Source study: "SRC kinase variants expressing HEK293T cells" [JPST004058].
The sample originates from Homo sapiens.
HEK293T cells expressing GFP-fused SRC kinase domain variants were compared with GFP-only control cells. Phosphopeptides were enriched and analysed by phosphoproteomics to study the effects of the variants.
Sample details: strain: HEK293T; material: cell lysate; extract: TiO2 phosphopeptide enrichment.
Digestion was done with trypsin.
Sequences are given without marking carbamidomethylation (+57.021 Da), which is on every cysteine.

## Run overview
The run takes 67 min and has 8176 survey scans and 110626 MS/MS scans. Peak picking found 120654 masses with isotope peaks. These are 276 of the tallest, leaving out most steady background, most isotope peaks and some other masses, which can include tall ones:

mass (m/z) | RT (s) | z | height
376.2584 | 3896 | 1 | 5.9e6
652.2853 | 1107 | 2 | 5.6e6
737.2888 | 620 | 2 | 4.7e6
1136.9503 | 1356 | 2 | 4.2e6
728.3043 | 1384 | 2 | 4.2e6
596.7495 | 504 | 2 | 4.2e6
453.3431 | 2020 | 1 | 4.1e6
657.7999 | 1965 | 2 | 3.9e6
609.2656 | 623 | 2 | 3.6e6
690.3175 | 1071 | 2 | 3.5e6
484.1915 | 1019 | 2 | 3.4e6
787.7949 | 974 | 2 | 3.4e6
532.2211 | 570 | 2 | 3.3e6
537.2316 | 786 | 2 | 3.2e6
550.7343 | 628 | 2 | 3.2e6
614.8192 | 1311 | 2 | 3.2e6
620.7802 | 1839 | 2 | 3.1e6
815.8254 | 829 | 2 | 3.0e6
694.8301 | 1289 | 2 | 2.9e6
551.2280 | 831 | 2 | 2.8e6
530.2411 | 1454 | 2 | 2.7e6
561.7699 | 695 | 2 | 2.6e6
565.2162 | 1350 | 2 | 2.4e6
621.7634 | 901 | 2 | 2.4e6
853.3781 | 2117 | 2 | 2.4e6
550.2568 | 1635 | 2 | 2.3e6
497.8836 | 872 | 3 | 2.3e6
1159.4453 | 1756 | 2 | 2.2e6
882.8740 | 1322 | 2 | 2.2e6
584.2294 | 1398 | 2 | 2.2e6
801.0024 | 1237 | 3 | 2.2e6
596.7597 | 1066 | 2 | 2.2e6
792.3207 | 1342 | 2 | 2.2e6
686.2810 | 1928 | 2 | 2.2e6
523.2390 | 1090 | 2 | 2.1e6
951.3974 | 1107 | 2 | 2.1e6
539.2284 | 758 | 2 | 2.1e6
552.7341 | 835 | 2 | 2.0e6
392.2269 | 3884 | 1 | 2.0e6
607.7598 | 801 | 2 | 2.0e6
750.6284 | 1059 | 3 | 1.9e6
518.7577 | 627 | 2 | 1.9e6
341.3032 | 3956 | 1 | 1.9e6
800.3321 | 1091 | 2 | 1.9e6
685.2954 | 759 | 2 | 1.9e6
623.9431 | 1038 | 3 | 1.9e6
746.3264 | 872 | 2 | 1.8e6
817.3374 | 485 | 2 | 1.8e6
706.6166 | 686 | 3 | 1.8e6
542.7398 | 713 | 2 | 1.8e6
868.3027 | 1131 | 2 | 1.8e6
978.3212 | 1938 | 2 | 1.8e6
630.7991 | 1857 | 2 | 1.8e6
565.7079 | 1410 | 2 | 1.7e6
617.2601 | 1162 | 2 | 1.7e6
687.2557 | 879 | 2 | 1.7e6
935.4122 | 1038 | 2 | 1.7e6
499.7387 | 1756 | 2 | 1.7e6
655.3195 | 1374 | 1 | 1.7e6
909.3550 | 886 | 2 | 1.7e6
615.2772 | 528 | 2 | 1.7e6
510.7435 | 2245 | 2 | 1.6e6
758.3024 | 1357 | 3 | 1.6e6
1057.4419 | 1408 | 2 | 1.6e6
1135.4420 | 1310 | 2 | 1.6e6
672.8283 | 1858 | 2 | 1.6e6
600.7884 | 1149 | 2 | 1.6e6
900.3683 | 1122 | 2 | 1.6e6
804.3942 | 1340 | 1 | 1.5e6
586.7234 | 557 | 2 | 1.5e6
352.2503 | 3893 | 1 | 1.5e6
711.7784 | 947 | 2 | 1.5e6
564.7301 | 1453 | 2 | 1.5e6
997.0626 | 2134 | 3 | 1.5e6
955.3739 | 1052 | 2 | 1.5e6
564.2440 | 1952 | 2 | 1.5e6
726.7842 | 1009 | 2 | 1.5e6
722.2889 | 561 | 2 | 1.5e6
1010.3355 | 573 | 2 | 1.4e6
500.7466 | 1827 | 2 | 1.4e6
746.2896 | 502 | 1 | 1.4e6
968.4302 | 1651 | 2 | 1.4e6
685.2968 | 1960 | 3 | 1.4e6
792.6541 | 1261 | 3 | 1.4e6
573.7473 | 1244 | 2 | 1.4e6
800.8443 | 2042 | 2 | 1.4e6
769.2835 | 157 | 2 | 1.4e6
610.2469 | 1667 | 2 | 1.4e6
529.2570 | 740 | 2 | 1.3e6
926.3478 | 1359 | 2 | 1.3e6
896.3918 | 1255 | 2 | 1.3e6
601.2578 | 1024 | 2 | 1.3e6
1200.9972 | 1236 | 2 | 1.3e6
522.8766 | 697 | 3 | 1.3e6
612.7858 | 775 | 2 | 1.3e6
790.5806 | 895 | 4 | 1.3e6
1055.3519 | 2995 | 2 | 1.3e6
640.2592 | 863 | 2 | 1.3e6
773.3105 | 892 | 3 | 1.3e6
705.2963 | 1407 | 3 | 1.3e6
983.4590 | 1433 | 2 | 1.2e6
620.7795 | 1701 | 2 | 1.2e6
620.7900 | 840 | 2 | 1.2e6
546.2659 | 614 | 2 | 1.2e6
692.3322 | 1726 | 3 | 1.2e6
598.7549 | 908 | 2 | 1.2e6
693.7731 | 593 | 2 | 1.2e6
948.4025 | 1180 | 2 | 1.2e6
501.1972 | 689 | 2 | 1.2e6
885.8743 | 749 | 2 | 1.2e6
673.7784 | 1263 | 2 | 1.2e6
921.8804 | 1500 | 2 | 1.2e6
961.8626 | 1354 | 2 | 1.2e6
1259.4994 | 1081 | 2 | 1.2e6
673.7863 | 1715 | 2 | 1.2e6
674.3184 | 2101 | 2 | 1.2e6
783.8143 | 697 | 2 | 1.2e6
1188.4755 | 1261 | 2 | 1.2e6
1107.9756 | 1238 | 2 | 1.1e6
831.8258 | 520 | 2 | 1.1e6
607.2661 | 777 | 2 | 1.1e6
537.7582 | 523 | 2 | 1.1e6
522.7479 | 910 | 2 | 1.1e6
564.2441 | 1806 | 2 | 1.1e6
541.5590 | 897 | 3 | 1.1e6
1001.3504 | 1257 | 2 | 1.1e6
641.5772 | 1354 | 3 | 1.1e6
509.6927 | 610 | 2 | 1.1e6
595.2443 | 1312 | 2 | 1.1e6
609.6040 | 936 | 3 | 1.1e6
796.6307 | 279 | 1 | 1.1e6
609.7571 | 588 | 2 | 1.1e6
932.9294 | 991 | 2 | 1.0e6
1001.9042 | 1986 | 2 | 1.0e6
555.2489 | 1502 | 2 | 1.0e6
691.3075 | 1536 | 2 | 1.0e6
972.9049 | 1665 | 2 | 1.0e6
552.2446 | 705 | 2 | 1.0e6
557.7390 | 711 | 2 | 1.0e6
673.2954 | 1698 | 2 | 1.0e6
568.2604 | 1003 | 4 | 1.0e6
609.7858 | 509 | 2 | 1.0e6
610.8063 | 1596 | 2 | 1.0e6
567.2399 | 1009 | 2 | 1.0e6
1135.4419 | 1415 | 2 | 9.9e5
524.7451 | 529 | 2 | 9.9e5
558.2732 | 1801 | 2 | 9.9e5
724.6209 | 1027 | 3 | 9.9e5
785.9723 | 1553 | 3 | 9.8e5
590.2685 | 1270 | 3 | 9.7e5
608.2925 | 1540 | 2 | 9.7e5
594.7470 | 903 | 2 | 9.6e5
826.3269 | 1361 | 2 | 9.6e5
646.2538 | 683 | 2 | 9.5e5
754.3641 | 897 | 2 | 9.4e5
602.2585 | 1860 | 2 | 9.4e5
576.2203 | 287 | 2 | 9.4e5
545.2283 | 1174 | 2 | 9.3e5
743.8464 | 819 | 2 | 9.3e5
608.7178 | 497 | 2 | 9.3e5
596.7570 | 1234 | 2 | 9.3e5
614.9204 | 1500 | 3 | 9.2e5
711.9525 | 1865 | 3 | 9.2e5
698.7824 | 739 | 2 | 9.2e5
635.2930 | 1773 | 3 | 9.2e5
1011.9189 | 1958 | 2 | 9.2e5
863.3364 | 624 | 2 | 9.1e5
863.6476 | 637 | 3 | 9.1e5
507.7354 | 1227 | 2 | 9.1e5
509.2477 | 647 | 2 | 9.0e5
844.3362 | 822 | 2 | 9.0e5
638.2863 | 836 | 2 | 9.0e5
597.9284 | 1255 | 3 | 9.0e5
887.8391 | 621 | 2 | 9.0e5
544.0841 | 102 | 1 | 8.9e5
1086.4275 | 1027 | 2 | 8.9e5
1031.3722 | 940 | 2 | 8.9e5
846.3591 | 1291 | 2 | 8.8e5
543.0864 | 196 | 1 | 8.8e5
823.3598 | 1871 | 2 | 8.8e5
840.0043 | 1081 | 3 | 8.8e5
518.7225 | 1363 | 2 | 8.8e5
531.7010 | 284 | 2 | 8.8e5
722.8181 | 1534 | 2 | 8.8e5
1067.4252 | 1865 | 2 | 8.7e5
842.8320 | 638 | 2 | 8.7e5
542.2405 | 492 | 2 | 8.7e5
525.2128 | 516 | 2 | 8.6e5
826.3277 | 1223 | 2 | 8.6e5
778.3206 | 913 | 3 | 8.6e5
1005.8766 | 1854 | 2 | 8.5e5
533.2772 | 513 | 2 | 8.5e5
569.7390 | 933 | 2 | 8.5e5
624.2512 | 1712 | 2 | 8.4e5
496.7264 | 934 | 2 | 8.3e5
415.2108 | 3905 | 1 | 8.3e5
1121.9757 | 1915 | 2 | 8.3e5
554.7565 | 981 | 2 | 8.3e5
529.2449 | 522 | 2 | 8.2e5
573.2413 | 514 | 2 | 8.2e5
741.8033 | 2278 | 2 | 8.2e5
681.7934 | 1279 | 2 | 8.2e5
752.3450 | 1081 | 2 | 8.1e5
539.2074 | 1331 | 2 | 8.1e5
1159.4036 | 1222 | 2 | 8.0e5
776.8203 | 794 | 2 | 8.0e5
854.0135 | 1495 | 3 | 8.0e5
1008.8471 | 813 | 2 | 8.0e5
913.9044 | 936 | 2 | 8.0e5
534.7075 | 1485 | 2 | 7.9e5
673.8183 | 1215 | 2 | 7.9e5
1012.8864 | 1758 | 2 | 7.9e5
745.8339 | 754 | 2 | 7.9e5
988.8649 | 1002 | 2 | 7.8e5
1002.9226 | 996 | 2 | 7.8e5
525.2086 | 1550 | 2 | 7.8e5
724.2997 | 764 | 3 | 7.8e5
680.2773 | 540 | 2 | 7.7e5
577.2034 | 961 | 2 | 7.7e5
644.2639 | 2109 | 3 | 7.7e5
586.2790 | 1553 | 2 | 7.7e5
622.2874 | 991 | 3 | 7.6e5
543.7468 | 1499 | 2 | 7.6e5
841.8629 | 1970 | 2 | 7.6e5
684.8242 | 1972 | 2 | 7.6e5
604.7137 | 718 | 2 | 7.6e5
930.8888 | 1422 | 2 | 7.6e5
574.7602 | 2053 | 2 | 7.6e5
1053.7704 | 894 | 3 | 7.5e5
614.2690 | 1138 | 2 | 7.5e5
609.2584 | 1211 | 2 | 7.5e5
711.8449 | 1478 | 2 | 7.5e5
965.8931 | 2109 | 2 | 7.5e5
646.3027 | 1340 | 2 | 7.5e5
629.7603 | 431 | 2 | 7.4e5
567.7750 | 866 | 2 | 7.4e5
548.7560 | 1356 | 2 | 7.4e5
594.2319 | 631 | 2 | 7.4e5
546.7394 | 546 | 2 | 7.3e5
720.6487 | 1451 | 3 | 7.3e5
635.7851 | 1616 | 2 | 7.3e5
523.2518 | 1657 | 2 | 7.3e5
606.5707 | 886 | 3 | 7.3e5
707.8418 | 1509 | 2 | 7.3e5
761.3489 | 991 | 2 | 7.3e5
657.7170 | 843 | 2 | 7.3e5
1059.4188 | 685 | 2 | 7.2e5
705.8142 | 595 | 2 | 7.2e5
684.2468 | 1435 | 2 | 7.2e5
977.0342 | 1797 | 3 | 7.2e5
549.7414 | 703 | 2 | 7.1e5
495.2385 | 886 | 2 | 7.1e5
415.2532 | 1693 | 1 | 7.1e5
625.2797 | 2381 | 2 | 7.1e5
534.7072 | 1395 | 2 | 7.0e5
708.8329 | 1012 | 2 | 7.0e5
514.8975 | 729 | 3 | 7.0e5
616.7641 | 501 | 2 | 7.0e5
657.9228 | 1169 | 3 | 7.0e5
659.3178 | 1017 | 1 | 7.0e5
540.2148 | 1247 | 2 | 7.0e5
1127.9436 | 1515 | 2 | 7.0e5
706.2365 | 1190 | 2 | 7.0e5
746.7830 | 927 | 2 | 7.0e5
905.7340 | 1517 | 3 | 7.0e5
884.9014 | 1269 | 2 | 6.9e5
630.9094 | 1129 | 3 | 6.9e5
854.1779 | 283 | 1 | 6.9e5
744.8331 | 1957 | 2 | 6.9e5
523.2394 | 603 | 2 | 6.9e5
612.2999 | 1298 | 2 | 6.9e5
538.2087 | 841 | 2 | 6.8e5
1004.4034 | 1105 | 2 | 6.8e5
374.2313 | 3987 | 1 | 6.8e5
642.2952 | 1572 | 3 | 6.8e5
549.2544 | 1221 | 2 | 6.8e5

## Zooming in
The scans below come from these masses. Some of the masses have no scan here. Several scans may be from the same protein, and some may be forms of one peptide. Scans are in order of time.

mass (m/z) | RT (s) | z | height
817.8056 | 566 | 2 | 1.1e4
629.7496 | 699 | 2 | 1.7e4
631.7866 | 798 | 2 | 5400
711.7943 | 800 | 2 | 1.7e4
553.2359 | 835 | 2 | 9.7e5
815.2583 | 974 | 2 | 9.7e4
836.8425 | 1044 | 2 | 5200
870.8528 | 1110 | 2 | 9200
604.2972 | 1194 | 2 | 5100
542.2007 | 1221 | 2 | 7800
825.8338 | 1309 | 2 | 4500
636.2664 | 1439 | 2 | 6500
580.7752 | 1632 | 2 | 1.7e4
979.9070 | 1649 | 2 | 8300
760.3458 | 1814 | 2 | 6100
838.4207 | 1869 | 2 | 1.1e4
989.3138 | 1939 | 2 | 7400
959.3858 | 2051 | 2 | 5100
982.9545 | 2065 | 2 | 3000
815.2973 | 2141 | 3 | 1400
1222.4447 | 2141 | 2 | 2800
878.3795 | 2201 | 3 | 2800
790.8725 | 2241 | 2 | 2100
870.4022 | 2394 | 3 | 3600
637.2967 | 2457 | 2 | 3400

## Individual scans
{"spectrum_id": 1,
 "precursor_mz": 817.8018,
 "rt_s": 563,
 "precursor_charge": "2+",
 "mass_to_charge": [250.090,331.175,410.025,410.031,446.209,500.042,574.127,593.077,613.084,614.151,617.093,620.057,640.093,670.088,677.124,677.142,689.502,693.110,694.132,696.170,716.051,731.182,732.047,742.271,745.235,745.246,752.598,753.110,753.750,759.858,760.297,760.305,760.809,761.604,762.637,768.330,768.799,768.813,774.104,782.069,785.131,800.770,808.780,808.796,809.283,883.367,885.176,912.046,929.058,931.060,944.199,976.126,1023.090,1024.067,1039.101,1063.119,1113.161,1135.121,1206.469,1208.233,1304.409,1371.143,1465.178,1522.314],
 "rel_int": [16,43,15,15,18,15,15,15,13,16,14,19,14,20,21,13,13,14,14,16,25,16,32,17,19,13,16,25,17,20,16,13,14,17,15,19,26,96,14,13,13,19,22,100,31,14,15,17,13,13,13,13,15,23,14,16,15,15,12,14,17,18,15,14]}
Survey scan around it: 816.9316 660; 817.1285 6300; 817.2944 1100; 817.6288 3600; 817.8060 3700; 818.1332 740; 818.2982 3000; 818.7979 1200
Rank 1: CGSTPSDTSS[Phospho]EDGVR
Reliability: 15%
Other contenders: CGST[Phospho]PSDTSSEDGVR (confidence 10%); CGSTPSDTS[Phospho]SEDGVR (confidence 5%)
The doubt is over which residue is modified.
From: PDZ domain-containing protein 7 (PDZD7, Q9H5P4), if the peptide is right
Matched peaks (first sequence):
y6: 742.271
prec-H3PO4 2+: 768.813
prec-H2O 2+: 808.796
prec-NH3 2+: 809.283
b12: 1304.409

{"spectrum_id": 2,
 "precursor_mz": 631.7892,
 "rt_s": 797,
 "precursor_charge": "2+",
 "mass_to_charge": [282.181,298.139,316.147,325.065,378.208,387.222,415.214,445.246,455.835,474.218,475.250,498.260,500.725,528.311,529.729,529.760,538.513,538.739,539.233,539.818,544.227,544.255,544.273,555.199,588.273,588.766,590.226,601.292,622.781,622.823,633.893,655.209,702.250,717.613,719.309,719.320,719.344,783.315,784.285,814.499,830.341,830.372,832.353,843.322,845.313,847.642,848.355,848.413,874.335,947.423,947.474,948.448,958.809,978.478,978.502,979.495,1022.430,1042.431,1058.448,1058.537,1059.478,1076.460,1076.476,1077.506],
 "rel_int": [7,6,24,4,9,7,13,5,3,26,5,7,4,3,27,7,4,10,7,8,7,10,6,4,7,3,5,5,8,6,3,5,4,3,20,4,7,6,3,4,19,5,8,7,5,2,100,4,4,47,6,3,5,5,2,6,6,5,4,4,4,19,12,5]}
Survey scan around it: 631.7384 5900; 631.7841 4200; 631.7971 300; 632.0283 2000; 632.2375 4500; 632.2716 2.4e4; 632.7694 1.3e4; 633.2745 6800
Rank 1: SVEVEGY[Phospho]GSKK
Reliability: 99%
From: ATP-dependent RNA helicase DHX30 (DHX30, Q7L2E3)
Matched peaks:
b3-H2O: 298.139
b3: 316.147
a4: 387.222
b4: 415.214
y8 2+: 474.218
y9-H2O 2+: 529.729
y9 2+: 538.739
b5: 544.255
y10 2+: 588.273
b6: 601.292
prec-H2O 2+: 622.781
y6: 719.309
y7-H2O: 830.341
y7: 848.355
y8: 947.423
y9-H2O: 1058.448
y9: 1076.460

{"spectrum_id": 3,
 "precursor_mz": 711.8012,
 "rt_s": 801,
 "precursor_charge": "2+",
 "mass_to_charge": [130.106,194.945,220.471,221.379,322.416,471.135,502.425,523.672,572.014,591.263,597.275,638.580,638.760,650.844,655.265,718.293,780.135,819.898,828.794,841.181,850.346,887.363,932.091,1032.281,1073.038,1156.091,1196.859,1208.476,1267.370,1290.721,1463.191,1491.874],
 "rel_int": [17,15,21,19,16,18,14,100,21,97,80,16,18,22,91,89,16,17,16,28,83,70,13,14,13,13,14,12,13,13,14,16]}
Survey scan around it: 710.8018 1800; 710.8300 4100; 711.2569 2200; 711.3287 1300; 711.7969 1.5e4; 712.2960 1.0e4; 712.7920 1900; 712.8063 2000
Rank 1: no peptide assigned

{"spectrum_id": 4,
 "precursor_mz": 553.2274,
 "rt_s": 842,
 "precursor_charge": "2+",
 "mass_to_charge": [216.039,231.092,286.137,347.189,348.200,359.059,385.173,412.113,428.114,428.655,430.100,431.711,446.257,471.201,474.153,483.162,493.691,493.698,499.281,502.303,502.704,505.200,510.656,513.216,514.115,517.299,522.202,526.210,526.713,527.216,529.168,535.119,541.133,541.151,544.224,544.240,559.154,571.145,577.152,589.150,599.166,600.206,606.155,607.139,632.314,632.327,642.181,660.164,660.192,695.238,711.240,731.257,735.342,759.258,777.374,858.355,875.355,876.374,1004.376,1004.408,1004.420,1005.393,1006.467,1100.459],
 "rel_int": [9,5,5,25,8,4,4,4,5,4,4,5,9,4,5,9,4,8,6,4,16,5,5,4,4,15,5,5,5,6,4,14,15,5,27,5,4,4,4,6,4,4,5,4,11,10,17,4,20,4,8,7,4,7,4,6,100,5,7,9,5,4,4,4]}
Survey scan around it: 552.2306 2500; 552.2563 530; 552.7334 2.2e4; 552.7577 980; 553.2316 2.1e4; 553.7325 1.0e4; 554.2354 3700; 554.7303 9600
Rank 1: TEY[Phospho]DAVAEK
Reliability: 99%
From: Structural maintenance of chromosomes protein 4 (SMC4, Q9NTJ3)
Matched peaks:
int. DAV: 286.137
y3: 347.189
int. Y[Phospho]DA: 430.100
y4: 446.257
y8-H2O 2+: 493.698
y5-H2O: 499.281
y8 2+: 502.704
y5: 517.299
int. Y[Phospho]DAV: 529.168
prec-H2O 2+: 544.224
b4-H2O: 571.145
b4: 589.150
y6: 632.327
b5-H2O: 642.181
b5: 660.192
b6: 759.258
y7: 875.355
y8: 1004.408

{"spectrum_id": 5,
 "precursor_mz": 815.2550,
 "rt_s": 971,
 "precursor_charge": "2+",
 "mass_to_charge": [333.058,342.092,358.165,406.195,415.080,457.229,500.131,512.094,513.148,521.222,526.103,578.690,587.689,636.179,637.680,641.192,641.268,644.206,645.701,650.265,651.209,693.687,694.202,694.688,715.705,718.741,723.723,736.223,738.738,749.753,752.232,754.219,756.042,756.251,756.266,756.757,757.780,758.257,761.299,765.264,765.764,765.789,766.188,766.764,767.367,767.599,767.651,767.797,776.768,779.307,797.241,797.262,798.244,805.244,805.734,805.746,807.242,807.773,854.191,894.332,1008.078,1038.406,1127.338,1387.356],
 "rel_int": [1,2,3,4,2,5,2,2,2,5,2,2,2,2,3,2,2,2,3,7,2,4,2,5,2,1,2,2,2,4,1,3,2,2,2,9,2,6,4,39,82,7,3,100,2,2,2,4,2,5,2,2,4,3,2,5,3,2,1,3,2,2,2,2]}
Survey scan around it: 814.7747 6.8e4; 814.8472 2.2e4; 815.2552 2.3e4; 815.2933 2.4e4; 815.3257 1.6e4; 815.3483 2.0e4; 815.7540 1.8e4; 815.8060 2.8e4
Rank 1: not identified

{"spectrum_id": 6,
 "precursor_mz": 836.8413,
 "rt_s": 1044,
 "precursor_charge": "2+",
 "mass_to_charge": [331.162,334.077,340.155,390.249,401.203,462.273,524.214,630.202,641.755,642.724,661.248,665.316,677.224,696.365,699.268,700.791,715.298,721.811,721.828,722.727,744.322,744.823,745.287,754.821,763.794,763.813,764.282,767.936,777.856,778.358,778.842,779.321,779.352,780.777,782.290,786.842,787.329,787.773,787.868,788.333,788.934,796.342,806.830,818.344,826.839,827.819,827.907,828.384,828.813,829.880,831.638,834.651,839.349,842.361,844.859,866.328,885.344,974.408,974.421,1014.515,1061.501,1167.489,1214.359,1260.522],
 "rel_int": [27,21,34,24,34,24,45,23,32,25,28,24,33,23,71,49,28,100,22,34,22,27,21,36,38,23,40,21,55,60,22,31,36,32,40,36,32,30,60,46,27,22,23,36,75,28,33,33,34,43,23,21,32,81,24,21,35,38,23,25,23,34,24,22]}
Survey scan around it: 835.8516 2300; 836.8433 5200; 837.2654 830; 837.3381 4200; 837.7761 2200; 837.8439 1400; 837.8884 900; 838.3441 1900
Rank 1: DDY[Phospho]RVHCEELEK
Reliability: 99%
From: Protein Hook homolog 1 (HOOK1, Q9UJC3)
Matched peaks:
b4: 630.202
b9 2+: 642.724
b10 2+: 699.268
y10 2+: 721.811
b11 2+: 763.794
y11 2+: 779.321
prec-H3PO4 2+: 787.868
prec-H2O 2+: 827.819
b6: 866.328

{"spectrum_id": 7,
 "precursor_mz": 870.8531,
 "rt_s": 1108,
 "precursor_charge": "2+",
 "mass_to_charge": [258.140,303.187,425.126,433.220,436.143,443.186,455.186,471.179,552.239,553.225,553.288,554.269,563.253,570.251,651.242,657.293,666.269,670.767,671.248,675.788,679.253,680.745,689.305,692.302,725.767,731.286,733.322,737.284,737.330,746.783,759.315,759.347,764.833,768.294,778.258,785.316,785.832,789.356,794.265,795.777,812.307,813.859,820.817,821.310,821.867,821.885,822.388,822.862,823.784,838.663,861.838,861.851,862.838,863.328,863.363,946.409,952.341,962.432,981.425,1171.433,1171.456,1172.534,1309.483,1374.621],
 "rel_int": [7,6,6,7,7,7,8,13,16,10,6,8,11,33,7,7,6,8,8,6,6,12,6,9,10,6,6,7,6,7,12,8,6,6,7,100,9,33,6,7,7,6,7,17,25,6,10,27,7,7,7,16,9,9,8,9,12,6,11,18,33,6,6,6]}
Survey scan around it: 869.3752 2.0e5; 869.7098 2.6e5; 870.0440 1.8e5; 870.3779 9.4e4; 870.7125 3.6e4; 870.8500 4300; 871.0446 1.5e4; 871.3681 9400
Rank 1: GNPDSVSNT[Phospho]PEMEQR
Reliability: 75%
Other contenders: GNPDSVS[Phospho]NTPEMEQR (confidence 25%)
The doubt is over which residue is modified.
From: Nuclear valosin-containing protein-like (NVL, O15381)
Matched peaks (first sequence):
a5: 443.186
b5: 471.179
b6-H2O: 552.239
b6-NH3: 553.225
y4: 563.253
b6: 570.251
b7: 657.293
y11-NH3 2+: 670.767
y5: 692.302
y13 2+: 785.316
y6: 789.356
prec-H3PO4 2+: 821.867
prec-H2O 2+: 861.838
b9: 952.341
y9: 1171.456
y10-H3PO4: 1172.534
b12: 1309.483
y12-H3PO4: 1374.621

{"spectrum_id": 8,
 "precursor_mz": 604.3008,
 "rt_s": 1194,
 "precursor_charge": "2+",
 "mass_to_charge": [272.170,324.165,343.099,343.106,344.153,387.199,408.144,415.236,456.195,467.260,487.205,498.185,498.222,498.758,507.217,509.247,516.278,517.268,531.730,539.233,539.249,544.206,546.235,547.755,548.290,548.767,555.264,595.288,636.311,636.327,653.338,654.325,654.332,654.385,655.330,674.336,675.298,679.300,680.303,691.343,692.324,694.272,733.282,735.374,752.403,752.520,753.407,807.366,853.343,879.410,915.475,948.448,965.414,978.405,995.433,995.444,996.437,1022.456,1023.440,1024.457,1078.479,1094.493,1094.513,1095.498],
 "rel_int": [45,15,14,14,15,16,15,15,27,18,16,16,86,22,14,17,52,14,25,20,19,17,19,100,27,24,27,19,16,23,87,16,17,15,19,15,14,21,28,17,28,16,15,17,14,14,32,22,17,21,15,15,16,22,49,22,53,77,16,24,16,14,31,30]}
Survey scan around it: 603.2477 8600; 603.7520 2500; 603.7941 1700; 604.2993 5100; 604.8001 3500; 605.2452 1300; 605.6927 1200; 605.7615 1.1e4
Rank 1: LVY[Phospho]VHTNGPK
Reliability: 99%
From: ATP-dependent RNA helicase DHX30 (DHX30, Q7L2E3)
Matched peaks:
y4: 415.236
b3: 456.195
y8 2+: 498.222
y5: 516.278
y9-NH3 2+: 539.249
y9 2+: 547.755
b4: 555.264
prec-H2O 2+: 595.288
y6-NH3: 636.311
y6: 653.338
b5: 692.324
y7-NH3: 735.374
y7: 752.403
y8-NH3: 978.405
y8: 995.433
y8 iso1: 996.437
y9: 1094.493

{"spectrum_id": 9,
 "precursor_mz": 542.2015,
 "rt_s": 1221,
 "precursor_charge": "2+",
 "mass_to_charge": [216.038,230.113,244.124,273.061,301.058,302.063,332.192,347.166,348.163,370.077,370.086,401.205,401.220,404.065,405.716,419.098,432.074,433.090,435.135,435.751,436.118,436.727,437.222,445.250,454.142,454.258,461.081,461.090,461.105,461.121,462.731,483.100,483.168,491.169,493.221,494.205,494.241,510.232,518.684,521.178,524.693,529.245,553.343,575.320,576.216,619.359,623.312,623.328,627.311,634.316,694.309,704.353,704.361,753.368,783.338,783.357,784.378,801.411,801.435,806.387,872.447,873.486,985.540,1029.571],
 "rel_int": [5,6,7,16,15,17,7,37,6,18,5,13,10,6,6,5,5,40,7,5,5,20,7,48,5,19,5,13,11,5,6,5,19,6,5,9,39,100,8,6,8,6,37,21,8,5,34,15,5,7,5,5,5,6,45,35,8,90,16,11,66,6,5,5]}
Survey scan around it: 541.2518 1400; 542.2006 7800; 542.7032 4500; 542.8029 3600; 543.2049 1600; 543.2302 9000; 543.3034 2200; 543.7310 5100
Rank 1: GY[Phospho]CIYGDR
Reliability: 99%
From: E3 ubiquitin-protein ligase makorin-1 (MKRN1, Q9UHC7)
Matched peaks:
a2: 273.061
b2: 301.058
y3: 347.166
a3: 433.090
b3: 461.090
prec-H3PO4 2+: 493.221
int. CIYG: 494.205
y4: 510.232
y5: 623.312
y6: 783.338

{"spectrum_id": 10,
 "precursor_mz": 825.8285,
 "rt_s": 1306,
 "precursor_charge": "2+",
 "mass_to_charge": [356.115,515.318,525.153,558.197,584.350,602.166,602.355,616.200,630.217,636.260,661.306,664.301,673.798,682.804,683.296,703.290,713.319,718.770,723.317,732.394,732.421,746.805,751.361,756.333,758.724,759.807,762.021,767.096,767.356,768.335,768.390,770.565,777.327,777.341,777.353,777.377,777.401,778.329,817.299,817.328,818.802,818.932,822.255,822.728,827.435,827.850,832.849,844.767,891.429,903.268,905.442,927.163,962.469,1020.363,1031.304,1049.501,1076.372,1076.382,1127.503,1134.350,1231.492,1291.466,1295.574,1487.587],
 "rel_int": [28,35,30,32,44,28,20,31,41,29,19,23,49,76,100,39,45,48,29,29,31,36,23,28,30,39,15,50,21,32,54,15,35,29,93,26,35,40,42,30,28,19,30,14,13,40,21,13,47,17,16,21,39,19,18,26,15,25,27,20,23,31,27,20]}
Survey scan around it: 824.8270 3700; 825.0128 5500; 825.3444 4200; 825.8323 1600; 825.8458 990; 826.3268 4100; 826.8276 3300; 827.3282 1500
Rank 1: STS[Phospho]MDSGSSESPASLK
Reliability: 55%
Other contenders: S[Phospho]TSMDSGSSESPASLK (confidence 30%)
The doubt is over which residue is modified.
From: Intersectin-1 (ITSN1, Q15811)
Matched peaks (first sequence):
y5: 515.318
y6-H2O: 584.350
y6: 602.355
y14-H3PO4 2+: 682.804
prec-NH3 2+: 817.328
y9: 905.442
y10: 962.469
b10-H2O: 1031.304
y11: 1049.501
y13: 1295.574

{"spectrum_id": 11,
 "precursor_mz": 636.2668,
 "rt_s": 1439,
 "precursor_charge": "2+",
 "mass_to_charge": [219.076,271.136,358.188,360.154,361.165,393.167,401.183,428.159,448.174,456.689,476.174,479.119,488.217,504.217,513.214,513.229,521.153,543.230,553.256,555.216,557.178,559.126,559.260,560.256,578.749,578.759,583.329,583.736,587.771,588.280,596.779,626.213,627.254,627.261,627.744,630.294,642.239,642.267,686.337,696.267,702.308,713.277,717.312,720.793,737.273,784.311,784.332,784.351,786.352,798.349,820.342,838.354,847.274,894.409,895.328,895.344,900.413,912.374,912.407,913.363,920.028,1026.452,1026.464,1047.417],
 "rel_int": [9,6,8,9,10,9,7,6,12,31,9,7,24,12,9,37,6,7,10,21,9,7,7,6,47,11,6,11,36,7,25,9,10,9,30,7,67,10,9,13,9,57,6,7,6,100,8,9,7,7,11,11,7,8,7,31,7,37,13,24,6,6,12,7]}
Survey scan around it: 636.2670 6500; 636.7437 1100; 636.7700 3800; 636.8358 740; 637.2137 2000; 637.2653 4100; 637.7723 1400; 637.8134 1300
Rank 1: DMLQAASHY[Phospho]R
Reliability: 99%
From: Nuclear pore complex protein Nup133 (NUP133, Q8WUM0)
Matched peaks:
a2: 219.076
b3: 360.154
y7-NH3 2+: 448.174
y7 2+: 456.689
b4: 488.217
y8-H2O 2+: 504.217
y8 2+: 513.229
y3: 555.216
b5: 559.260
y9 2+: 578.749
prec-H2O 2+: 627.261
prec-NH3 2+: 627.744
b6: 630.294
y4: 642.239
y5: 713.277
b7: 717.312
y6: 784.311
y7-NH3: 895.344
y7: 912.374

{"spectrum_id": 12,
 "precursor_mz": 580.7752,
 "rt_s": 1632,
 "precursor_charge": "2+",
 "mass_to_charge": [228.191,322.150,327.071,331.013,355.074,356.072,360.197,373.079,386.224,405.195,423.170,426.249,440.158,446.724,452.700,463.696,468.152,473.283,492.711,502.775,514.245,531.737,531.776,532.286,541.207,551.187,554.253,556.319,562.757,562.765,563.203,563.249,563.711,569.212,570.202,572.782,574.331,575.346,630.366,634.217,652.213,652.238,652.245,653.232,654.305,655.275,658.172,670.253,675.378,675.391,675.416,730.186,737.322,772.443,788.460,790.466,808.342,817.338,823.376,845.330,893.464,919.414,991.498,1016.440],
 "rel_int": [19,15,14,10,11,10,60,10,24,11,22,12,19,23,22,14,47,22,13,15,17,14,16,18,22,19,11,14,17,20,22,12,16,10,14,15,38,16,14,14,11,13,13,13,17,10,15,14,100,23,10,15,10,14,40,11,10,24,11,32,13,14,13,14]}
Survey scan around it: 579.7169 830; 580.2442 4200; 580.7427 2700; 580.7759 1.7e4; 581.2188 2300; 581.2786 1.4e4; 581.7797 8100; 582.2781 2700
Rank 1: EY[Phospho]LTTLGQR
Reliability: 99%
From: ATP-dependent RNA helicase DHX30 (DHX30, Q7L2E3)
Matched peaks:
y3: 360.197
b2: 373.079
y7-NH3 2+: 386.224
b3-H2O: 468.152
y4: 473.283
y5-H2O: 556.319
y5: 574.331
b5-H2O: 670.253
y6: 675.378
y7: 788.460

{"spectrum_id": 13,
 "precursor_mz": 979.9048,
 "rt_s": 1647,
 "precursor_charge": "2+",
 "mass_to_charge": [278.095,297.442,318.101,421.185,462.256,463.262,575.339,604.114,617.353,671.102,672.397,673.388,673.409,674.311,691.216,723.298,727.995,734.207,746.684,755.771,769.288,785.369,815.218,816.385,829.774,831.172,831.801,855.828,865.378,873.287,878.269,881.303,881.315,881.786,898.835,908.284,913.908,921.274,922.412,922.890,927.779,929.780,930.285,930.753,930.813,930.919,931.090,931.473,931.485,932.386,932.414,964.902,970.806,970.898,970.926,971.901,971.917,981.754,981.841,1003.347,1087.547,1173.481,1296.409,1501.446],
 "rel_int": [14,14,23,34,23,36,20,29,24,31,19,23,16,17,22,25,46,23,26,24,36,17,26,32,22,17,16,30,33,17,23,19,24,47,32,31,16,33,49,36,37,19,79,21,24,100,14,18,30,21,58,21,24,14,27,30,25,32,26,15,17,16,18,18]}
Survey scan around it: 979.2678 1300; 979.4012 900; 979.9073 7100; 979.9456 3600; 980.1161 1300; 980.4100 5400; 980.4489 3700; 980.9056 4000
Rank 1: DNWS[Phospho]SSDGKDDPIEVSK
Reliability: 30%
Other contenders: DNWSSS[Phospho]DGKDDPIEVSK (confidence 30%); DNWSS[Phospho]SDGKDDPIEVSK (confidence 30%)
The doubt is over which residue is modified.
From: Nuclear pore complex protein Nup133 (NUP133, Q8WUM0)
Matched peaks (first sequence):
y4: 462.256
y5: 575.339
y6: 672.397
y15-H3PO4 2+: 816.385
y15 2+: 865.378
prec-H3PO4 2+: 930.919
prec-H2O 2+: 970.898
y10: 1087.547

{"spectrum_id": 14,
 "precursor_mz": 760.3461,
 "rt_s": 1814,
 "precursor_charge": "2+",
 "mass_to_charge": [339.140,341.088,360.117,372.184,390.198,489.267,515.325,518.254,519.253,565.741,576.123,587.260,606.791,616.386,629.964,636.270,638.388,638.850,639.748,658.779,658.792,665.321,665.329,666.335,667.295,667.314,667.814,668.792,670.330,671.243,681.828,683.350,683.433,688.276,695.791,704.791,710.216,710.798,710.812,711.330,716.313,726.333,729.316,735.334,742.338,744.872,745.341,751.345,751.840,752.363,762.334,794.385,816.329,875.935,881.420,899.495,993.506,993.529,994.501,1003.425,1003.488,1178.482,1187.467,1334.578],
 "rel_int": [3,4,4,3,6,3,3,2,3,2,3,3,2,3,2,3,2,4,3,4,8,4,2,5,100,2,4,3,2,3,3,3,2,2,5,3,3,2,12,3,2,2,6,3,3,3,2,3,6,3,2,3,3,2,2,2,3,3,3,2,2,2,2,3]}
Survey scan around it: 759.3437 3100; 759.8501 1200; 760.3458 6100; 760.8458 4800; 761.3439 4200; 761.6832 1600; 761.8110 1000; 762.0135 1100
Rank 1: VSPY[Phospho]LSQFQQDK
Reliability: 95%
From: Breast cancer type 2 susceptibility protein (BRCA2, P51587)
Matched peaks:
int. PY[Phospho]: 341.088
y3-H2O: 372.184
y3: 390.198
y4: 518.254
y10-NH3 2+: 658.779
y5: 665.329
y10 2+: 667.295
y11 2+: 710.812
prec-H2O 2+: 751.345
prec-NH3 2+: 751.840
int. PY[Phospho]LSQF: 816.329
y8: 993.506

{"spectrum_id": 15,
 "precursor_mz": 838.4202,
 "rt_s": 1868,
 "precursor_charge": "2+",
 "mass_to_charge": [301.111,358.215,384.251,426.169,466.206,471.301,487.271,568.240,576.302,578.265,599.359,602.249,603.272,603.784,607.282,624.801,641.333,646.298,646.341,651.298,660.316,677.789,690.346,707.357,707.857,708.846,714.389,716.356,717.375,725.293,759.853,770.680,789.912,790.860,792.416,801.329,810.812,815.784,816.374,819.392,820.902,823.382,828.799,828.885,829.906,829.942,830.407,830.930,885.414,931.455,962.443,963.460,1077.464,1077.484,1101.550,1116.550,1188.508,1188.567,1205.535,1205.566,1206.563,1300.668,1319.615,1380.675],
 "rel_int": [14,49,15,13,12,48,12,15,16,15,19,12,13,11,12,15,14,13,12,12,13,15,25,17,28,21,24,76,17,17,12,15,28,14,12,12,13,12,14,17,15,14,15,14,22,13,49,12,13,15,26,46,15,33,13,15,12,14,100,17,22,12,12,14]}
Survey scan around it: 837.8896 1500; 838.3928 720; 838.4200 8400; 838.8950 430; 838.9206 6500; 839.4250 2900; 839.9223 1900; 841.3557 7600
Rank 1: no reliable match

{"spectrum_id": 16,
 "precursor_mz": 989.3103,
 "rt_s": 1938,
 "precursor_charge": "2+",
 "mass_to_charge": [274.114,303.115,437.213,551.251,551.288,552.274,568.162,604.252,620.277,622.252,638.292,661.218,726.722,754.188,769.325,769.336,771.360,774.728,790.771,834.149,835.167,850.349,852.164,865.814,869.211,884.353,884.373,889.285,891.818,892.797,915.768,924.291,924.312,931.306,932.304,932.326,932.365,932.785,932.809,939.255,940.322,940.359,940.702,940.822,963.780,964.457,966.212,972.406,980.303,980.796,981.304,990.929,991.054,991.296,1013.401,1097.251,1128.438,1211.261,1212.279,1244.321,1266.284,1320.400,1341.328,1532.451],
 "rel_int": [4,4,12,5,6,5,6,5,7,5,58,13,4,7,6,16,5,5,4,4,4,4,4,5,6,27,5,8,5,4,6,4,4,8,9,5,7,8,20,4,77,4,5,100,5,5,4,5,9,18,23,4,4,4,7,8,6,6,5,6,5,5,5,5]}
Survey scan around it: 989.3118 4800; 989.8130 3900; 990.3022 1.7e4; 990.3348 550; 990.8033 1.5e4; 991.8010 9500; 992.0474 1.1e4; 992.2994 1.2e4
Rank 1: T[Phospho]EEQDEEEEEEEEDE
Reliability: 50%
From: Zinc finger protein 777 (ZNF777, Q9ULD5), if the peptide is right
Matched peaks:
b4: 568.162
prec-H3PO4 2+: 940.322
prec-H3PO4 2+ iso1: 940.822
prec-H2O 2+: 980.303
prec-NH3 2+: 980.796
prec-NH3 2+ iso1: 981.304

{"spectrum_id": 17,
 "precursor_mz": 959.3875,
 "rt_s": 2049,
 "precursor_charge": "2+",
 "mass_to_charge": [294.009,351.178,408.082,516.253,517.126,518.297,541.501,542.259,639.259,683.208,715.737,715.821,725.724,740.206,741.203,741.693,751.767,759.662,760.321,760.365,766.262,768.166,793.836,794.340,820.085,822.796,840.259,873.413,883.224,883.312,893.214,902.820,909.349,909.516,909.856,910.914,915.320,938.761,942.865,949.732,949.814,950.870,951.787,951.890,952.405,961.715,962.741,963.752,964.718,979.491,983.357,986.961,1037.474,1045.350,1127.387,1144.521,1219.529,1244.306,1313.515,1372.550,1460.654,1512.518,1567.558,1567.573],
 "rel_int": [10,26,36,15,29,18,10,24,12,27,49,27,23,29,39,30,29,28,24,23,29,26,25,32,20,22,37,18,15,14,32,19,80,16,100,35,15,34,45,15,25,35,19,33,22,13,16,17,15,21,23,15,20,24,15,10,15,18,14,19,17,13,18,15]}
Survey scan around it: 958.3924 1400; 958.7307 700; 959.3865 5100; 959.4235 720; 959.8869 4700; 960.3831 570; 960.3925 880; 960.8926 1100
Rank 1: NHVCQY[Phospho]YIY[Phospho]ELQK
Reliability: 45%
Other contenders: NHVCQYY[Phospho]IY[Phospho]ELQK (confidence 45%)
The doubt is over which residue is modified.
From: Structural maintenance of chromosomes protein 4 (SMC4, Q9NTJ3)
Matched peaks (first sequence):
b3: 351.178
b5: 639.259
y5: 760.321
y6: 873.413
prec-NH3 2+: 950.870
b7: 1045.350
b10-H2O: 1512.518
y10: 1567.573

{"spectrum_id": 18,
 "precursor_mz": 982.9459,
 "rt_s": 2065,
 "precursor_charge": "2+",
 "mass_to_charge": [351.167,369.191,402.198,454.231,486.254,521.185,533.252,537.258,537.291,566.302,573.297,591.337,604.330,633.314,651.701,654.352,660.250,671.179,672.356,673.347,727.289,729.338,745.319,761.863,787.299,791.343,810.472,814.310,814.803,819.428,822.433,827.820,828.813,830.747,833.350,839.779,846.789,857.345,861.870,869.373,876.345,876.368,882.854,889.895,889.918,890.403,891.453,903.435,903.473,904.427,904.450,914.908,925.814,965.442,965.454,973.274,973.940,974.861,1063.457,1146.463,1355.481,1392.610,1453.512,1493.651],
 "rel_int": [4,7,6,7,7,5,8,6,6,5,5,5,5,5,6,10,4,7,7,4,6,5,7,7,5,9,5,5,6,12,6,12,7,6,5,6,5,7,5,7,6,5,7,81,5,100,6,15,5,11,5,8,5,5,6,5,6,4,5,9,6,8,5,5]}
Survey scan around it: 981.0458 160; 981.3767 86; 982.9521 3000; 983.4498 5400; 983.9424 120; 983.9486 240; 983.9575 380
Rank 1: SVPTSTVFY[Phospho]PSDGVATEK
Reliability: 90%
From: Transketolase (TKT, P29401)
Matched peaks:
b5-H2O: 454.231
int. PTSTV: 486.254
b6: 573.297
y6: 604.330
b7-H2O: 654.352
b7: 672.356
b8: 819.428
y16 2+: 889.895
y16 2+ iso1: 890.403
y9: 903.435
prec-H2O 2+: 973.940
y10: 1146.463
y12: 1392.610
y13: 1493.651

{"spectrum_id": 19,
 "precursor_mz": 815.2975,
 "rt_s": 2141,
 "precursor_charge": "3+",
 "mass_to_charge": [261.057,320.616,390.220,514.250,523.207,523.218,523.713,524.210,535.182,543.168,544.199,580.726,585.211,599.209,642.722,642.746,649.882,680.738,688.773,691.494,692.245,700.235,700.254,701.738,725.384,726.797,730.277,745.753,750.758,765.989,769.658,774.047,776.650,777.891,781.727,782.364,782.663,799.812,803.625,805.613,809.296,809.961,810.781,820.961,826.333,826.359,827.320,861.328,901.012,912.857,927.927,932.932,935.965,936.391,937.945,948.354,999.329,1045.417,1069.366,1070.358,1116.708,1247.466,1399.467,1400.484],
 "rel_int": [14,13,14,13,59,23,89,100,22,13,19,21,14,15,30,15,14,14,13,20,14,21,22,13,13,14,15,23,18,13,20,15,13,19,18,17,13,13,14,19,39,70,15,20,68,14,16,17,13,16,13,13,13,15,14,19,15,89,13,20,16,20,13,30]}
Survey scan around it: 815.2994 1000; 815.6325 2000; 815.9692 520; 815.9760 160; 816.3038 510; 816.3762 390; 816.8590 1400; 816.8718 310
Rank 1: HY[Phospho]GFQLY[Phospho]QSDPSGNY[Phospho]GGWK
Reliability: 99%
From: Proteasome subunit alpha type-4 (PSMA4, P25789)
Matched peaks:
y3: 390.220
y9 2+: 523.207
b7 2+: 535.182
y10 2+: 580.726
b8 2+: 599.209
b9 2+: 642.722
b10 2+: 700.235
prec-H2O 3+: 809.296
b6: 826.333
y7: 861.328
y8: 948.354
b15 2+: 999.329
y9: 1045.417
b7: 1069.366
y11: 1247.466
b10: 1399.467

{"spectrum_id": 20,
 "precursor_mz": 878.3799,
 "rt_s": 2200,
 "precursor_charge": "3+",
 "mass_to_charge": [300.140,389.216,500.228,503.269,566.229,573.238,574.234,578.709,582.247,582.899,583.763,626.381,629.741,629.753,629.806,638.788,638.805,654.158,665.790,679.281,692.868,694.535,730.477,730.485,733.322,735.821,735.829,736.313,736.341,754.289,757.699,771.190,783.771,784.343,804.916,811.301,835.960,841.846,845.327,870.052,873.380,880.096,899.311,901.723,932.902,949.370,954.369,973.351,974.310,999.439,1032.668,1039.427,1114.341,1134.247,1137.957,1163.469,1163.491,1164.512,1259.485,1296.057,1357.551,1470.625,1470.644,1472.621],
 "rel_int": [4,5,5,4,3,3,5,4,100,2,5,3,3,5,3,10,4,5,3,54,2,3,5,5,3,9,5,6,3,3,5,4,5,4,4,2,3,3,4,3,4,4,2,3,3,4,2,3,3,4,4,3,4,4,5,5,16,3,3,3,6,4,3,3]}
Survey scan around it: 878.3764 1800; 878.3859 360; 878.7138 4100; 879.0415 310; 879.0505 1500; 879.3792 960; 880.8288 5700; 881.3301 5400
Rank 1: IIDKEGDDY[Phospho]EVIPNSNFY[Phospho]VSR
Reliability: 25%
Other contenders: IIDKEGDDY[Phospho]EVIPNS[Phospho]NFYVSR (confidence 20%); IIDKEGDDY[Phospho]EVIPNSNFYVS[Phospho]R (confidence 15%)
The doubt is over which residue is modified.
From: Structural maintenance of chromosomes protein 4 (SMC4, Q9NTJ3), if the peptide is right
Matched peaks (first sequence):
y9-H2O 2+: 573.238
y9 2+: 582.247
b10 2+: 629.753
y10 2+: 638.788
b11 2+: 679.281
b12 2+: 735.821
b13 2+: 784.343
b16-H2O 2+: 932.902
y18-NH3 2+: 1137.957
y9: 1163.491
b11: 1357.551
b12: 1470.644

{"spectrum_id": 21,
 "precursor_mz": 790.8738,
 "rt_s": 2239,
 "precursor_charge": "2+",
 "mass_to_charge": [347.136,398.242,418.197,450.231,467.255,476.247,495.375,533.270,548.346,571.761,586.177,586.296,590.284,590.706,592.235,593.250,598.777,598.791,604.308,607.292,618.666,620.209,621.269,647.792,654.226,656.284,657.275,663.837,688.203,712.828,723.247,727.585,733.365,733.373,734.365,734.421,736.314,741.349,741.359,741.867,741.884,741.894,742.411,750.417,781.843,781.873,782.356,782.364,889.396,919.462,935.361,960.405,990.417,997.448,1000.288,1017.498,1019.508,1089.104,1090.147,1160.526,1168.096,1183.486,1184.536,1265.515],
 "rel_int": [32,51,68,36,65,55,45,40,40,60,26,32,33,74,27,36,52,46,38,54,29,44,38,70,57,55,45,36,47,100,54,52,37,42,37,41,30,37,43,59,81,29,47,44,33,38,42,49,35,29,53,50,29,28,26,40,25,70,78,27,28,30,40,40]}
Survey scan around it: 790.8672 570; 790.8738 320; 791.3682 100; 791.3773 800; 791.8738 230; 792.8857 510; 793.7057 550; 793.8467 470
Rank 1: VGLQS[Phospho]PSVEAWEAK
Reliability: 98%
From: Cullin-9 (CUL9, Q8IWT3)
Matched peaks:
b4: 398.242
b5-H3PO4: 467.255
y4: 533.270
y5-H2O: 586.296
y5: 604.308
y11-H3PO4 2+: 607.292
y11 2+: 656.284
y12-H3PO4 2+: 663.837
y12 2+: 712.828
y6: 733.365
y13 2+: 741.349
prec-H3PO4 2+: 741.884
b8-H3PO4: 750.417
prec-H2O 2+: 781.873
prec-NH3 2+: 782.356
y8: 919.462
b9-NH3: 960.405
y10: 1183.486

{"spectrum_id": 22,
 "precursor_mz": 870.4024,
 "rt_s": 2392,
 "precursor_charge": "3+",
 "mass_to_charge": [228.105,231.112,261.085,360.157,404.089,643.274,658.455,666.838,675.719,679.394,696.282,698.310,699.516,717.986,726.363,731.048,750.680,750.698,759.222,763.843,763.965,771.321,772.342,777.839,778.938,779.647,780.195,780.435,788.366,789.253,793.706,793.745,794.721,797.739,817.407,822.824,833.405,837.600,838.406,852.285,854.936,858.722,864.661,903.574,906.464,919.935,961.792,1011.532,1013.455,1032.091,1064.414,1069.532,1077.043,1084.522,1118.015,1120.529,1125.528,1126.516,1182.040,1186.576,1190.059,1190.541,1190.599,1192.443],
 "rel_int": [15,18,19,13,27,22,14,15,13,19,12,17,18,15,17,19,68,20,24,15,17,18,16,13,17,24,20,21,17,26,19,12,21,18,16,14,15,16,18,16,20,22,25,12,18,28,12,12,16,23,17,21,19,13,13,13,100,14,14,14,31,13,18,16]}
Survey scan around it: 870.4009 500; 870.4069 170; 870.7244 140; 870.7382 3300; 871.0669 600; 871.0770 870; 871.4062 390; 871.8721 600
Rank 1: MVEPENAVTITPLRPEDDY[Phospho]SPR
Reliability: 40%
Other contenders: MVEPENAVTITPLRPEDDYS[Phospho]PR (confidence 10%); MVEPENAVTIT[Phospho]PLRPEDDYSPR (confidence 5%)
The doubt is over which residue is modified.
From: Protein scribble homolog (SCRIB, Q14160), if the peptide is right
Matched peaks (first sequence):
b2: 231.112
b3: 360.157
y19 3+: 750.680
b7: 771.321
y15 2+: 919.935
b10: 1084.522
y19 2+: 1125.528
y20 2+: 1190.059

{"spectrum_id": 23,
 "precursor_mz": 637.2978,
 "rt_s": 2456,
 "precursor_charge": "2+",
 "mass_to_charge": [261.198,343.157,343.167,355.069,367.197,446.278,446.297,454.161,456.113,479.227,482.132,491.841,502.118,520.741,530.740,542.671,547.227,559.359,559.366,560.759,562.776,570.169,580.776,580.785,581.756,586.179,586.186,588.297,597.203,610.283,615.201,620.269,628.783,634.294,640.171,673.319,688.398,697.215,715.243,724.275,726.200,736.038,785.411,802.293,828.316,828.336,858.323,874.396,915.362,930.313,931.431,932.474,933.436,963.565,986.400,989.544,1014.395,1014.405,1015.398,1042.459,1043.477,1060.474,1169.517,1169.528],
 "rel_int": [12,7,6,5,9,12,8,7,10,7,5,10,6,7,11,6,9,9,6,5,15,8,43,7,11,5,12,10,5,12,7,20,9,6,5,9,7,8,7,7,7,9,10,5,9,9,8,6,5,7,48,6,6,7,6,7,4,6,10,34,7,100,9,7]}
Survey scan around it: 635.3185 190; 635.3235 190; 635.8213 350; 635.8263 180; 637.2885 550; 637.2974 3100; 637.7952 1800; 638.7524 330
Rank 1: NVEY[Phospho]EIWLK
Reliability: 99%
From: OTU domain-containing protein 4 (OTUD4, Q01804)
Matched peaks:
b3: 343.157
y3: 446.278
int. EY[Phospho]E: 502.118
y7 2+: 530.740
y4: 559.359
b4: 586.186
int. EY[Phospho]EI: 615.201
prec-NH3 2+: 628.783
y5: 688.398
b5-H2O: 697.215
b6: 828.316
y6: 931.431
a7: 986.400
b7: 1014.395
y7-H2O: 1042.459
y7: 1060.474

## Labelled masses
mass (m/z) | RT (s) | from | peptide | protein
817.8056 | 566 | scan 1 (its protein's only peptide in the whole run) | CGSTPSDTSS[Phospho]EDGVR (only a guess) | PDZD7, if the peptide is right (rests on one peptide)
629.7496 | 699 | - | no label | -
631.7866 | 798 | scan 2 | SVEVEGY[Phospho]GSKK | DHX30
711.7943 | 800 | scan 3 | no label | -
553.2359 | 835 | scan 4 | TEY[Phospho]DAVAEK | SMC4
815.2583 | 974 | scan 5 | no label | -
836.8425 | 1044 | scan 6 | DDY[Phospho]RVHCEELEK | HOOK1
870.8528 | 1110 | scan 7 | GNPDSVSNT[Phospho]PEMEQR (site uncertain) | NVL
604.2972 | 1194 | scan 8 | LVY[Phospho]VHTNGPK | DHX30
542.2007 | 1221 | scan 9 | GY[Phospho]CIYGDR | MKRN1
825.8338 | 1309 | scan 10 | STS[Phospho]MDSGSSESPASLK (site uncertain) | ITSN1
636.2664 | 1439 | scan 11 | DMLQAASHY[Phospho]R | NUP133
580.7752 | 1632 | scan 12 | EY[Phospho]LTTLGQR | DHX30
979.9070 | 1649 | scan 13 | DNWS[Phospho]SSDGKDDPIEVSK (site uncertain) | NUP133
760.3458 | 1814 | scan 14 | VSPY[Phospho]LSQFQQDK | BRCA2
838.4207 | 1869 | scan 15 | no label | -
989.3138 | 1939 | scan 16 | T[Phospho]EEQDEEEEEEEEDE (uncertain) | ZNF777, if the peptide is right
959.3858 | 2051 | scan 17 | NHVCQY[Phospho]YIY[Phospho]ELQK (site uncertain) | SMC4
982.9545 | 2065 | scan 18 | SVPTSTVFY[Phospho]PSDGVATEK | TKT
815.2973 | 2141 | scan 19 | HY[Phospho]GFQLY[Phospho]QSDPSGNY[Phospho]GGWK | PSMA4
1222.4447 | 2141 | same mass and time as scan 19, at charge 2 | HY[Phospho]GFQLY[Phospho]QSDPSGNY[Phospho]GGWK | PSMA4
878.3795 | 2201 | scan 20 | IIDKEGDDY[Phospho]EVIPNSNFY[Phospho]VSR (only a guess) | SMC4, if the peptide is right
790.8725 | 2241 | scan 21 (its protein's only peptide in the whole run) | VGLQS[Phospho]PSVEAWEAK | CUL9 (rests on one peptide)
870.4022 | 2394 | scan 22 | MVEPENAVTITPLRPEDDY[Phospho]SPR (only a guess) | SCRIB, if the peptide is right
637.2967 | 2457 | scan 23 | NVEY[Phospho]EIWLK | OTUD4

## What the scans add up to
- Scans 2, 8 and 12: 3 peptides of ATP-dependent RNA helicase DHX30 (DHX30, Q7L2E3). These scans cover residues 74-83, 96-106 and 865-873 of its 1194 residues.
- Scans 4 and 17: 2 peptides of Structural maintenance of chromosomes protein 4 (SMC4, Q9NTJ3). These scans cover residues 320-332 and 868-876 of its 1288 residues. Scan 20 may belong here too.
- Scans 11 and 13: 2 peptides of Nuclear pore complex protein Nup133 (NUP133, Q8WUM0). These scans cover residues 734-743 and 1081-1097 of its 1156 residues.